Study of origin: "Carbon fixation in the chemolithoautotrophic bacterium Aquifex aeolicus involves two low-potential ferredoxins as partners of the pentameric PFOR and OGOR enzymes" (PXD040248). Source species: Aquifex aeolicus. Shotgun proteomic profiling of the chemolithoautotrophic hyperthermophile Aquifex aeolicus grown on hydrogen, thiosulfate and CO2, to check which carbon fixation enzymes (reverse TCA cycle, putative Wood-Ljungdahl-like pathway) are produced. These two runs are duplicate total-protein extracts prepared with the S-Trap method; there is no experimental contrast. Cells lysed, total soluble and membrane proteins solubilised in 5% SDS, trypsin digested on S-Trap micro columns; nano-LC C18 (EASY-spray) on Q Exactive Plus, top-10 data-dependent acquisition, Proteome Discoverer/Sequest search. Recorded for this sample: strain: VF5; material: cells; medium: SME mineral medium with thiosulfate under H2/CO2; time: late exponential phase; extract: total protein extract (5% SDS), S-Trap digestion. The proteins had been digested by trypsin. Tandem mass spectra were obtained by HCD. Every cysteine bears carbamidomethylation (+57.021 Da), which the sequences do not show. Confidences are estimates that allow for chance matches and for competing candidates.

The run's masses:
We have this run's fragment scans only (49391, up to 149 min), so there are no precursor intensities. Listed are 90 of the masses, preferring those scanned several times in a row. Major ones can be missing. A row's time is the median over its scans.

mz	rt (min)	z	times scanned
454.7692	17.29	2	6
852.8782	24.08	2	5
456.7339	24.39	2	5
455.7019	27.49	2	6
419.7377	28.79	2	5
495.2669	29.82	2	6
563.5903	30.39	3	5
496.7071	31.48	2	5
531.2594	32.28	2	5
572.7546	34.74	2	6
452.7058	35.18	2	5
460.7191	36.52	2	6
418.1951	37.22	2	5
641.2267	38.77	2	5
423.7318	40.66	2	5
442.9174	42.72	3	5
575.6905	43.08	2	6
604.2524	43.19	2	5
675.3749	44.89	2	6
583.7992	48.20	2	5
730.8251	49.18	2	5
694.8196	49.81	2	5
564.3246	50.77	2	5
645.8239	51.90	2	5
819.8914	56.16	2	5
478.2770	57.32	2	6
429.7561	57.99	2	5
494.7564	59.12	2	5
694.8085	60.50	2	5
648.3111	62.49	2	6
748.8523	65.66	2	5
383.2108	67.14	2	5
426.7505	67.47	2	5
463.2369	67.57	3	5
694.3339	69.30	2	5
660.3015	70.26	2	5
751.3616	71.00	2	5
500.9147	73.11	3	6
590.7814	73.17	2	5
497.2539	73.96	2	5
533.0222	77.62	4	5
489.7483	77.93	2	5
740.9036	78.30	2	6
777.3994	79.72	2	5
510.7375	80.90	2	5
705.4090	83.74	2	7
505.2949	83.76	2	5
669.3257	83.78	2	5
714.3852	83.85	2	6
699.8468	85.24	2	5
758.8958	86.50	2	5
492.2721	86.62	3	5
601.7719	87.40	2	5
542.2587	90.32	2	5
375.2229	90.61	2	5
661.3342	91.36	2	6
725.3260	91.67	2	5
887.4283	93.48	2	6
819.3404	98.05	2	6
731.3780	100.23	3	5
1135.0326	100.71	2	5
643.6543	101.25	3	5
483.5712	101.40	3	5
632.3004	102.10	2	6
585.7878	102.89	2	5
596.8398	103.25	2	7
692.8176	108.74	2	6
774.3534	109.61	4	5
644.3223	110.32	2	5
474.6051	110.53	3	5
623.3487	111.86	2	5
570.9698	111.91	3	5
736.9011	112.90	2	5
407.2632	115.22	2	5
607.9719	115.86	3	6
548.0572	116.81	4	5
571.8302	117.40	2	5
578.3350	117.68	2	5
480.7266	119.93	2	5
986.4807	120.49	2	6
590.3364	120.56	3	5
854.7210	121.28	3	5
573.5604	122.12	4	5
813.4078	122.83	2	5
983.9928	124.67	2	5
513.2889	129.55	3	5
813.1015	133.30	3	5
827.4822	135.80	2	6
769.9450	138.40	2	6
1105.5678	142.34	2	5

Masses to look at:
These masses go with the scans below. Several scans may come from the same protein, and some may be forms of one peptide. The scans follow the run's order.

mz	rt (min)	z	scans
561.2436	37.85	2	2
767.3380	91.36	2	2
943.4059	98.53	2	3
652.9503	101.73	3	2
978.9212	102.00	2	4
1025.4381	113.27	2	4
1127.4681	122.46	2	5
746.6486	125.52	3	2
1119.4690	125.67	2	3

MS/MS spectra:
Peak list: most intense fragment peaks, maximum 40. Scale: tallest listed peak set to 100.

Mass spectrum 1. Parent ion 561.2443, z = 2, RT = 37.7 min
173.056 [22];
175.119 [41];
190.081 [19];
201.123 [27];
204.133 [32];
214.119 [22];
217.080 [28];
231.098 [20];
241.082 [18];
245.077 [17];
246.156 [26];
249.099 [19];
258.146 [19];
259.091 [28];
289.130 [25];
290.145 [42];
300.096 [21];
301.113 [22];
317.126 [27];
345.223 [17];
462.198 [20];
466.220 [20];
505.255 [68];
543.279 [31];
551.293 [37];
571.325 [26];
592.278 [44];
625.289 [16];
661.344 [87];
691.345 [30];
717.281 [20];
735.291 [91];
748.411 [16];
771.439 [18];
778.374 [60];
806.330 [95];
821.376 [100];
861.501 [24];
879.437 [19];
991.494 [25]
Interpreted peaks: 173.056 -> b2; 175.119 -> y1; 246.156 -> y2; 301.113 -> b3; 317.126 -> int(CGV); 345.223 -> y3; 505.255 -> y4; 661.344 -> y6; 821.376 -> y7
Best match: DGQCGVCVAR
Probability correct: 99%

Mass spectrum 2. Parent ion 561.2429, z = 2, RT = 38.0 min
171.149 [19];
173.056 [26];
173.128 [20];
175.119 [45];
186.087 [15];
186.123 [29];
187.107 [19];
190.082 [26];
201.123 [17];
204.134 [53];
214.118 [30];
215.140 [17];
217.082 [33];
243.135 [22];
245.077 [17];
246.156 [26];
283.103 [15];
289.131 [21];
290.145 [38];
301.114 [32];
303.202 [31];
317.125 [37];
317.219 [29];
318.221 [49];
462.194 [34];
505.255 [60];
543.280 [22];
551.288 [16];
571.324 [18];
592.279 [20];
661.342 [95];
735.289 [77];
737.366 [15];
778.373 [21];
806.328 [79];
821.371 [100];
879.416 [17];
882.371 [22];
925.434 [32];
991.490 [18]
The same precursor as scan 1 and at about the same time. The peaks in common include scan 1's b2, b3, y1, y2, y4, y6 and y7.
Interpreted peaks: 173.056 -> b2; 175.119 -> y1; 246.156 -> y2; 283.103 -> b3-H2O; 301.114 -> b3; 505.255 -> y4; 661.342 -> y6; 821.371 -> y7
Best match: DGQCGVCVAR
Probability correct: 99%

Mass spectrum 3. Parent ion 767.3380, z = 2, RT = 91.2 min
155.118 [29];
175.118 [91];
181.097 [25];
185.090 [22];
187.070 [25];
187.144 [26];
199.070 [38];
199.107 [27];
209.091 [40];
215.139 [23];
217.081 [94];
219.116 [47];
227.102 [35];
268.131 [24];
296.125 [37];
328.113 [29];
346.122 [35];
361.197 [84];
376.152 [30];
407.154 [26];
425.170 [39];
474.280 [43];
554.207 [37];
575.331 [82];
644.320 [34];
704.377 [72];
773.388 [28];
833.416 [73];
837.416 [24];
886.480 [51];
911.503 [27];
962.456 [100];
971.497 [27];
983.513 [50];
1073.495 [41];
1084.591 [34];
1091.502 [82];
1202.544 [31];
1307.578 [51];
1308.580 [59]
Interpreted peaks: 175.118 -> y1; 185.090 -> int(PS); 187.144 -> int(TL-CO); 199.070 -> int(SE-H2O); 199.107 -> a2; 209.091 -> b2-H2O; 215.139 -> int(TL); 217.081 -> int(SE); 227.102 -> b2; 296.125 -> b3-H2O; 328.113 -> int(SEE-H2O); 346.122 -> int(SEE); 361.197 -> y2; 425.170 -> b4-H2O; 474.280 -> y3; 554.207 -> b5-H2O; 575.331 -> y4; 704.377 -> y5; 833.416 -> y6; 962.456 -> y7; 1073.495 -> y8-H2O; 1091.502 -> y8; 1202.544 -> y9-H2O; 1307.578 -> y10; 1308.580 -> y10+i
Best match: EPSEEEEETLWR
Probability correct: 99%

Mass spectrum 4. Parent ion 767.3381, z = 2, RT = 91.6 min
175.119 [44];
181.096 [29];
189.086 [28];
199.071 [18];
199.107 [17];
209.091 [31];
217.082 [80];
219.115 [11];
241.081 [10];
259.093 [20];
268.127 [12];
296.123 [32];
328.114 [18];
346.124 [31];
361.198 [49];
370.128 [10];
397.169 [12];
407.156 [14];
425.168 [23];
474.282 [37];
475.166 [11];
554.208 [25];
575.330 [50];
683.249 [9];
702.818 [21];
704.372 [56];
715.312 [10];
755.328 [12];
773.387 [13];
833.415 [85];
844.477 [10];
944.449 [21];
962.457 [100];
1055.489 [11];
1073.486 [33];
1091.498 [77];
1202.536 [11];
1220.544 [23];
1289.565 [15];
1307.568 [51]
The same precursor as scan 3 and at about the same time. The peaks in common include scan 3's y2, y3, y4, y5, y6, y7, y8 and y10.
Interpreted peaks: 175.119 -> y1; 189.086 -> int(SE-CO); 199.071 -> int(SE-H2O); 199.107 -> a2; 209.091 -> b2-H2O; 217.082 -> int(SE); 241.081 -> int(EE-H2O); 259.093 -> int(EE); 296.123 -> b3-H2O; 328.114 -> int(SEE-H2O); 346.124 -> int(SEE); 361.198 -> y2; 425.168 -> b4-H2O; 474.282 -> y3; 475.166 -> int(SEEE); 554.208 -> b5-H2O; 575.330 -> y4; 683.249 -> b6-H2O; 702.818 -> y11²⁺; 704.372 -> y5; 833.415 -> y6; 944.449 -> y7-H2O; 962.457 -> y7; 1073.486 -> y8-H2O; 1091.498 -> y8; 1202.536 -> y9-H2O; 1220.544 -> y9; 1289.565 -> y10-H2O; 1307.568 -> y10
Best match: EPSEEEEETLWR
Probability correct: 99%

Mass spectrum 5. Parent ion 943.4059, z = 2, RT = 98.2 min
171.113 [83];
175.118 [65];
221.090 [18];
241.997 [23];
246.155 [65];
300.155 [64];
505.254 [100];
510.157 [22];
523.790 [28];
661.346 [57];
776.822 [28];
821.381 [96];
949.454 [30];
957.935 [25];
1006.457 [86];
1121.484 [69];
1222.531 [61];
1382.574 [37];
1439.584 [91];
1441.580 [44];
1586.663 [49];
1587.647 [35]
Relative to scan 1, this peptide measures about 764.32 Da heavier. The peaks in common include scan 1's y1, y2, y4, y6 and y7.
Interpreted peaks: 171.113 -> b2; 175.118 -> y1; 246.155 -> y2; 300.155 -> b3; 505.254 -> y4; 661.346 -> y6; 821.381 -> y7; 1006.457 -> y9; 1121.484 -> y10; 1222.531 -> y11; 1382.574 -> y12; 1439.584 -> y13; 1586.663 -> y14
Best match: GIEFGCTDGQCGVCVAR
Probability correct: 99%

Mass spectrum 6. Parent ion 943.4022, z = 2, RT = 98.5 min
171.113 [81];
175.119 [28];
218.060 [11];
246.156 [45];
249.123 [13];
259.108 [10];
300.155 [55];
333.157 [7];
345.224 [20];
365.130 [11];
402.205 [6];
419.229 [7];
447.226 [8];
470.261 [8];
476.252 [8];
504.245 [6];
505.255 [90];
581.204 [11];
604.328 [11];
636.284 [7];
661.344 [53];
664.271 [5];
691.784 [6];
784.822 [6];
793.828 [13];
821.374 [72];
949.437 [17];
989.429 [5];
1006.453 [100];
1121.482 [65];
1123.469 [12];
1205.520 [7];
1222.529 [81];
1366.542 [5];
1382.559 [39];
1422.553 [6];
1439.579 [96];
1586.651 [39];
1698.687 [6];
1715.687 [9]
Same precursor as scan 5 and at about the same time. Recurring here: scan 5's y6, y7, y9, y10, y11, y12, y13 and y14.
Interpreted peaks: 171.113 -> b2; 175.119 -> y1; 218.060 -> int(GC); 246.156 -> y2; 300.155 -> b3; 345.224 -> y3; 365.130 -> int(FGC); 419.229 -> a4; 447.226 -> b4; 476.252 -> a5; 504.245 -> b5; 505.255 -> y4; 604.328 -> y5; 636.284 -> a6; 661.344 -> y6; 664.271 -> b6; 691.784 -> y12²⁺; 784.822 -> y14-H2O²⁺; 793.828 -> y14²⁺; 821.374 -> y7; 949.437 -> y8; 989.429 -> y9-NH3; 1006.453 -> y9; 1121.482 -> y10; 1222.529 -> y11; 1382.559 -> y12; 1422.553 -> y13-NH3; 1439.579 -> y13; 1586.651 -> y14; 1715.687 -> y15
Best match: GIEFGCTDGQCGVCVAR
Probability correct: 99%

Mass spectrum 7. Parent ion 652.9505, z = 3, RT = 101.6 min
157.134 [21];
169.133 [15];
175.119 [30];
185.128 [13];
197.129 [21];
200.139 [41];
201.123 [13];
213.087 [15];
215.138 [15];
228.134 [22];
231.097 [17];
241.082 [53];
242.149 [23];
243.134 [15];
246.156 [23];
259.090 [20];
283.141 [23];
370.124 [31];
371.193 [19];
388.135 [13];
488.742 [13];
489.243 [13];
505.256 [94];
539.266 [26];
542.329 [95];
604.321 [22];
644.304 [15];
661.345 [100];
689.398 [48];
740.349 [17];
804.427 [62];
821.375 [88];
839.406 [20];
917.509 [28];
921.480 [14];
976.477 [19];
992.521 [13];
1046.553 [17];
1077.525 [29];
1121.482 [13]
Against scan 5, the neutral mass is about 71.03 Da heavier. Recurring here: scan 5's y1, y2, y4, y6, y7 and y10. Moved by the same mass: scan 5's b2 to 242.149 (b3 here), b3 to 371.193 (b4 here).
Interpreted peaks: 175.119 -> y1; 242.149 -> b3; 246.156 -> y2; 371.193 -> b4; 505.256 -> y4; 604.321 -> y5; 661.345 -> y6; 821.375 -> y7; 1121.482 -> y10
Best match: AGIEFGCTDGQCGVCVAR
Probability correct: 99%

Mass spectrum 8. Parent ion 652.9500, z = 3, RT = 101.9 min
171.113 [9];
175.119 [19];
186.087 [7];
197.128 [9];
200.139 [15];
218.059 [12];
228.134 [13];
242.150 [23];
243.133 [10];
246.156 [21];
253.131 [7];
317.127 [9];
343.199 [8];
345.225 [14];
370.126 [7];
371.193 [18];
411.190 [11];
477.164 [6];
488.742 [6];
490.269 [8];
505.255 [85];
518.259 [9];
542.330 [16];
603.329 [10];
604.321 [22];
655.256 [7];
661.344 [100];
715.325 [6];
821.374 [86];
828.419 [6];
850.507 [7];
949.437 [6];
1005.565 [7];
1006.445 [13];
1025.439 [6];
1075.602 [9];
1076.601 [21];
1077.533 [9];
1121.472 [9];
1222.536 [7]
The same precursor as scan 7 and at about the same time. Shared peaks include that scan's b4, y1, y2, y4, y5, y6, y7 and y10.
Interpreted peaks: 171.113 -> int(GI); 175.119 -> y1; 186.087 -> int(GQ); 218.059 -> int(GC); 242.150 -> b3; 243.133 -> int(IE); 246.156 -> y2; 253.131 -> y4²⁺; 317.127 -> int(CGV); 343.199 -> a4; 345.225 -> y3; 371.193 -> b4; 411.190 -> y7²⁺; 490.269 -> a5; 505.255 -> y4; 518.259 -> b5; 604.321 -> y5; 661.344 -> y6; 821.374 -> y7; 949.437 -> y8; 1006.445 -> y9; 1121.472 -> y10; 1222.536 -> y11
Best match: AGIEFGCTDGQCGVCVAR
Probability correct: 99%

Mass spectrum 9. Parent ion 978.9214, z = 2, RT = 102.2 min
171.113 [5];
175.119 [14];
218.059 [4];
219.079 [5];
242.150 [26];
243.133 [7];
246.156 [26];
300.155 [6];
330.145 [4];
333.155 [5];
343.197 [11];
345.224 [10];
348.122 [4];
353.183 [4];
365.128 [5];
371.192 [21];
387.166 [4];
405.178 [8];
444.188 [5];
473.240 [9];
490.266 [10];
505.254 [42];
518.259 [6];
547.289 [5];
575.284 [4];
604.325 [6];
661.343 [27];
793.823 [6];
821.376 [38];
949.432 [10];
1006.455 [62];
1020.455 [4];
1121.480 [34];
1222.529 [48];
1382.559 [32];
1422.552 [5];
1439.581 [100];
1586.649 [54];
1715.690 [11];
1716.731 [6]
The same neutral mass as scan 8, in a different charge state and at about the same time. Shared peaks include that scan's y4, y5, y6, y7, y8, y9, y10 and y11.
Interpreted peaks: 171.113 -> int(GI); 175.119 -> y1; 218.059 -> int(GC); 242.150 -> b3; 243.133 -> int(IE); 246.156 -> y2; 300.155 -> int(GIE); 343.197 -> a4; 345.224 -> y3; 353.183 -> b4-H2O; 365.128 -> int(FGC); 371.192 -> b4; 490.266 -> a5; 505.254 -> y4; 518.259 -> b5; 547.289 -> a6; 575.284 -> b6; 604.325 -> y5; 661.343 -> y6; 793.823 -> y14²⁺; 821.376 -> y7; 949.432 -> y8; 1006.455 -> y9; 1121.480 -> y10; 1222.529 -> y11; 1382.559 -> y12; 1422.552 -> y13-NH3; 1439.581 -> y13; 1586.649 -> y14; 1715.690 -> y15
Best match: AGIEFGCTDGQCGVCVAR
Probability correct: 99%

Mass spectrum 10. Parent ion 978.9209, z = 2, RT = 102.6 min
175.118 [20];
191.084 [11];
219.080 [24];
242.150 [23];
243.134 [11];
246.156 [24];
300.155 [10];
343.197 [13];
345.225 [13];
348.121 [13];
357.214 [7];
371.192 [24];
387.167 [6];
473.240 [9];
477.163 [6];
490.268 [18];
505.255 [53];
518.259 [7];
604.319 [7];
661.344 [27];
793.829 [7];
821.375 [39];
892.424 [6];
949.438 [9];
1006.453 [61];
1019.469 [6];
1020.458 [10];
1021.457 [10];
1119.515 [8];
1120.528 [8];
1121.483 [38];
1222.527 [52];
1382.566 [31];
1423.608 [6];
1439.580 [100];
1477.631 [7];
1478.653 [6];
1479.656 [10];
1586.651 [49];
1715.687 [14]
Same neutral mass as scan 8, in a different charge state. Shared peaks include scan 8's y4, y5, y6, y7, y8, y9, y10 and y11.
Interpreted peaks: 175.118 -> y1; 242.150 -> b3; 243.134 -> int(IE); 246.156 -> y2; 300.155 -> int(GIE); 343.197 -> a4; 345.225 -> y3; 371.192 -> b4; 490.268 -> a5; 505.255 -> y4; 518.259 -> b5; 604.319 -> y5; 661.344 -> y6; 793.829 -> y14²⁺; 821.375 -> y7; 949.438 -> y8; 1006.453 -> y9; 1121.483 -> y10; 1222.527 -> y11; 1382.566 -> y12; 1439.580 -> y13; 1586.651 -> y14; 1715.687 -> y15
Best match: AGIEFGCTDGQCGVCVAR
Probability correct: 99%

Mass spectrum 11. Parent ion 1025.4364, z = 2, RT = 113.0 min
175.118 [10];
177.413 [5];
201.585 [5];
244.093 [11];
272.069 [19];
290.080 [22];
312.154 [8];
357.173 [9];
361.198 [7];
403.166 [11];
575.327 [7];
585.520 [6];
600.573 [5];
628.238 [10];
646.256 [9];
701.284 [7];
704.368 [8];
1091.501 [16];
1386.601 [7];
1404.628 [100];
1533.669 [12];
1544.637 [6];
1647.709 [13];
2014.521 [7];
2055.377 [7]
Against scan 4, this peptide measures about 516.20 Da heavier. Recurring here: scan 4's y1, y2, y4, y5 and y8.
Interpreted peaks: 175.118 -> y1; 244.093 -> int(NE); 272.069 -> b2-H2O; 290.080 -> b2; 361.198 -> y2; 403.166 -> b3; 575.327 -> y4; 628.238 -> b5-H2O; 646.256 -> b5; 704.368 -> y5; 1091.501 -> y8; 1386.601 -> y11-H2O; 1404.628 -> y11; 1533.669 -> y12; 1647.709 -> y13
Best match: ECLNEPSEEEEETLWR
Probability correct: 99%

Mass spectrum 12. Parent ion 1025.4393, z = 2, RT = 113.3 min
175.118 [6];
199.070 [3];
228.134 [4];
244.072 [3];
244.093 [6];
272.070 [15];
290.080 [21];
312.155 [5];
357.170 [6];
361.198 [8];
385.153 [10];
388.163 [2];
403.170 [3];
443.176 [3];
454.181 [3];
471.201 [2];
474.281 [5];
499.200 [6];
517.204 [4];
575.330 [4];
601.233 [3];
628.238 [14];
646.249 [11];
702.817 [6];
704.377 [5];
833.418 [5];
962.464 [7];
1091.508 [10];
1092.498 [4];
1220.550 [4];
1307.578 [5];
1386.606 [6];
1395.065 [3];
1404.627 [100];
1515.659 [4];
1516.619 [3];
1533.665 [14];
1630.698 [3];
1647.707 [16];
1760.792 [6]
Same precursor as scan 11 and at about the same time. The peaks in common include that scan's y1, y2, y4, y5, y8, y11, y12 and y13.
Interpreted peaks: 175.118 -> y1; 228.134 -> int(LN); 244.093 -> int(NE); 272.070 -> b2-H2O; 290.080 -> b2; 361.198 -> y2; 385.153 -> b3-H2O; 388.163 -> int(CLN); 403.170 -> b3; 443.176 -> int(EPSE); 474.281 -> y3; 499.200 -> b4-H2O; 517.204 -> b4; 575.330 -> y4; 628.238 -> b5-H2O; 646.249 -> b5; 702.817 -> y11²⁺; 704.377 -> y5; 833.418 -> y6; 962.464 -> y7; 1091.508 -> y8; 1220.550 -> y9; 1307.578 -> y10; 1386.606 -> y11-H2O; 1404.627 -> y11; 1515.659 -> y12-H2O; 1516.619 -> y12-NH3; 1533.665 -> y12; 1630.698 -> y13-NH3; 1647.707 -> y13; 1760.792 -> y14
Best match: ECLNEPSEEEEETLWR
Probability correct: 99%

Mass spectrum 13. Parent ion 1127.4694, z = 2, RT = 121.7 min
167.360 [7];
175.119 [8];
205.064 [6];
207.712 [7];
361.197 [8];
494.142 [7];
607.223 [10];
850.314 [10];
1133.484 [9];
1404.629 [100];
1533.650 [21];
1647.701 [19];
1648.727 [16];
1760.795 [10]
Against scan 12, the neutral mass is about 204.06 Da heavier. Shared peaks include that scan's y1, y2, y11, y13 and y14. Shifted by that mass: that scan's b2 to 494.142 (b4 here), b3 to 607.223 (b5 here), b5 to 850.314 (b7 here).
Interpreted peaks: 175.119 -> y1; 205.064 -> b2; 361.197 -> y2; 494.142 -> b4; 607.223 -> b5; 850.314 -> b7; 1404.629 -> y11; 1647.701 -> y13; 1760.795 -> y14
Best match: GM(ox)ECLNEPSEEEEETLWR
Probability correct: 90%

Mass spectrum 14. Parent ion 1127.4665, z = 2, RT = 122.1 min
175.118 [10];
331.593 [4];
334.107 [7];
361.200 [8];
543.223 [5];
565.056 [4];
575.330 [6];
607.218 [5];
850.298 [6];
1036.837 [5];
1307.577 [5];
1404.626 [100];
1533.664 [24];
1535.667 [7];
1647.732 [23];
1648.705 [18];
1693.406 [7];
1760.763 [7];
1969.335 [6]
The same precursor as scan 13 and at about the same time. Shared peaks include that scan's b5, b7, y1, y2, y11, y13 and y14.
Interpreted peaks: 175.118 -> y1; 334.107 -> b3; 361.200 -> y2; 543.223 -> b5-CH4SO; 575.330 -> y4; 607.218 -> b5; 850.298 -> b7; 1307.577 -> y10; 1404.626 -> y11; 1533.664 -> y12; 1647.732 -> y13; 1760.763 -> y14
Best match: GM(ox)ECLNEPSEEEEETLWR
Probability correct: 99%

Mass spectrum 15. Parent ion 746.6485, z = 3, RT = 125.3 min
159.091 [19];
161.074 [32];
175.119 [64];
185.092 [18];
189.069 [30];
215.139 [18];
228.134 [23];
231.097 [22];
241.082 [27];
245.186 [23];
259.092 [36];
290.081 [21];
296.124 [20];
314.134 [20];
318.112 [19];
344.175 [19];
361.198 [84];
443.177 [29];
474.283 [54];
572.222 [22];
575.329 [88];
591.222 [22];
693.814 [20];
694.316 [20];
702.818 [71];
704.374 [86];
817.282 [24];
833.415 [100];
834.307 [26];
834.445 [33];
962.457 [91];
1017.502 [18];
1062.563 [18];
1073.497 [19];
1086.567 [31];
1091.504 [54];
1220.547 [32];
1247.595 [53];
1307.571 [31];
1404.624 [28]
Compared with scan 14, the neutral mass is about 15.99 Da lighter. Recurring here: scan 14's y1, y2, y4, y10 and y11. Moved by the same mass: scan 14's b3 to 318.112, b5 to 591.222, b7 to 834.307.
Interpreted peaks: 159.091 -> imm(W); 161.074 -> a2; 175.119 -> y1; 185.092 -> int(PS); 189.069 -> b2; 215.139 -> int(TL); 228.134 -> int(LN); 231.097 -> int(ET); 241.082 -> int(EE-H2O); 259.092 -> int(EE); 290.081 -> int(EC); 296.124 -> int(EPS-H2O); 314.134 -> int(EPS); 318.112 -> b3; 344.175 -> y2-NH3; 361.198 -> y2; 443.177 -> int(EPSE); 474.283 -> y3; 572.222 -> int(PSEEE); 575.329 -> y4; 591.222 -> b5; 693.814 -> y11-H2O²⁺; 694.316 -> y11-H2O²⁺+i; 702.818 -> y11²⁺; 704.374 -> y5; 817.282 -> b7-NH3; 833.415 -> y6; 834.307 -> b7; 962.457 -> y7; 1073.497 -> y8-H2O; 1091.504 -> y8; 1220.547 -> y9; 1307.571 -> y10; 1404.624 -> y11
Best match: GMECLNEPSEEEEETLWR
Probability correct: 99%

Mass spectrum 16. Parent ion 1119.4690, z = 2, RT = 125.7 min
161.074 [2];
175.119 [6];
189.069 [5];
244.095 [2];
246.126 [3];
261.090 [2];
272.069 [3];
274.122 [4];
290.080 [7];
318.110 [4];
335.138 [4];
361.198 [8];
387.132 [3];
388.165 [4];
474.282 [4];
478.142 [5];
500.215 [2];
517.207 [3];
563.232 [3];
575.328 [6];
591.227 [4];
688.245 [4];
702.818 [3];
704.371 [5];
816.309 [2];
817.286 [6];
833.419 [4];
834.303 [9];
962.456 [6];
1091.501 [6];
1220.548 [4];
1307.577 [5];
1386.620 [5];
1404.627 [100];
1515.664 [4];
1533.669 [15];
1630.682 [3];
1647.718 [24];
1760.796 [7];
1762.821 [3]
Same neutral mass as scan 15, in a different charge state and at about the same time. Shared peaks include scan 15's y5, y6, y7, y8, y9, y10, y11 and y11²⁺.
Interpreted peaks: 161.074 -> a2; 175.119 -> y1; 189.069 -> b2; 244.095 -> int(NE); 246.126 -> int(CL-CO); 261.090 -> int(ME); 272.069 -> int(EC-H2O); 274.122 -> int(CL); 290.080 -> int(EC); 318.110 -> b3; 361.198 -> y2; 388.165 -> int(CLN); 474.282 -> y3; 478.142 -> b4; 517.207 -> int(ECLN); 563.232 -> a5; 575.328 -> y4; 591.227 -> b5; 688.245 -> b6-NH3; 702.818 -> y11²⁺; 704.371 -> y5; 816.309 -> b7-H2O; 817.286 -> b7-NH3; 833.419 -> y6; 962.456 -> y7; 1091.501 -> y8; 1220.548 -> y9; 1307.577 -> y10; 1386.620 -> y11-H2O; 1404.627 -> y11; 1515.664 -> y12-H2O; 1533.669 -> y12; 1630.682 -> y13-NH3; 1647.718 -> y13; 1760.796 -> y14
Best match: GMECLNEPSEEEEETLWR
Probability correct: 99%

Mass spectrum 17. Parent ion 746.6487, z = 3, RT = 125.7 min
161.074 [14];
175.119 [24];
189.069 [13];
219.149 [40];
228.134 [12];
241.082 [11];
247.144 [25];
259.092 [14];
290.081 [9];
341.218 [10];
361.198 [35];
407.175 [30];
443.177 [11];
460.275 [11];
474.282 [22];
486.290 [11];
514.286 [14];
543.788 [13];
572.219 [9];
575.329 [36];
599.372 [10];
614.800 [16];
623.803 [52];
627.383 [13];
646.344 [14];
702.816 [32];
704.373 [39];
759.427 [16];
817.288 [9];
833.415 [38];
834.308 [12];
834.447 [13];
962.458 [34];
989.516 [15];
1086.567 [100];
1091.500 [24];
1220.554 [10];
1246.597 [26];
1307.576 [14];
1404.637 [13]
Same precursor as scan 15 and at about the same time. Shared peaks include scan 15's y4, y5, y6, y7, y8, y10, y11 and y11²⁺.
Interpreted peaks: 161.074 -> a2; 175.119 -> y1; 189.069 -> b2; 228.134 -> int(LN); 241.082 -> int(EE-H2O); 259.092 -> int(EE); 290.081 -> int(EC); 361.198 -> y2; 443.177 -> int(EPSE); 474.282 -> y3; 572.219 -> int(PSEEE); 575.329 -> y4; 702.816 -> y11²⁺; 704.373 -> y5; 817.288 -> b7-NH3; 833.415 -> y6; 834.308 -> b7; 962.458 -> y7; 1091.500 -> y8; 1307.576 -> y10; 1404.637 -> y11
Best match: GMECLNEPSEEEEETLWR
Probability correct: 99%

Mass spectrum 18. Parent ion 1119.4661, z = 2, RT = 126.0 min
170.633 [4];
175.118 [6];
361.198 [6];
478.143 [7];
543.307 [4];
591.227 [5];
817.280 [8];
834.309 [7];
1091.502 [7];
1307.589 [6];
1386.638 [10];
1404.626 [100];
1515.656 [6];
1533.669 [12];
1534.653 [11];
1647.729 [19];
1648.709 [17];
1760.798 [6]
Same precursor as scan 16 and at about the same time. Recurring here: that scan's b4, b5, y1, y2, y8, y11, y12 and y14.
Interpreted peaks: 175.118 -> y1; 361.198 -> y2; 478.143 -> b4; 591.227 -> b5; 817.280 -> b7-NH3; 834.309 -> b7; 1091.502 -> y8; 1404.626 -> y11; 1515.656 -> y12-H2O; 1533.669 -> y12; 1760.798 -> y14
Best match: GMECLNEPSEEEEETLWR
Probability correct: 90%

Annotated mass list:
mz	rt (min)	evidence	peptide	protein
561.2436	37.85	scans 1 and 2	DGQCGVCVAR	fdx1
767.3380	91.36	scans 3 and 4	EPSEEEEETLWR	fdx1
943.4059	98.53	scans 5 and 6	GIEFGCTDGQCGVCVAR	fdx1
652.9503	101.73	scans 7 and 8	AGIEFGCTDGQCGVCVAR	fdx1
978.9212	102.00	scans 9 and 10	AGIEFGCTDGQCGVCVAR	fdx1
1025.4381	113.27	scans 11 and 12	ECLNEPSEEEEETLWR	fdx1
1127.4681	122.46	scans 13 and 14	GM(ox)ECLNEPSEEEEETLWR	fdx1
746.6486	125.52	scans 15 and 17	GMECLNEPSEEEEETLWR	fdx1
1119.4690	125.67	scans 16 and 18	GMECLNEPSEEEEETLWR	fdx1

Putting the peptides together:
- Scans 1, 2, 3, 4, 5, 6, 7, 8, 9, 10, 11, 12, 13, 14, 15, 16, 17 and 18: 6 peptides of Ferredoxin-1 (fdx1, O67065). These scans cover residues 28-45 and 49-66 of its 96 residues.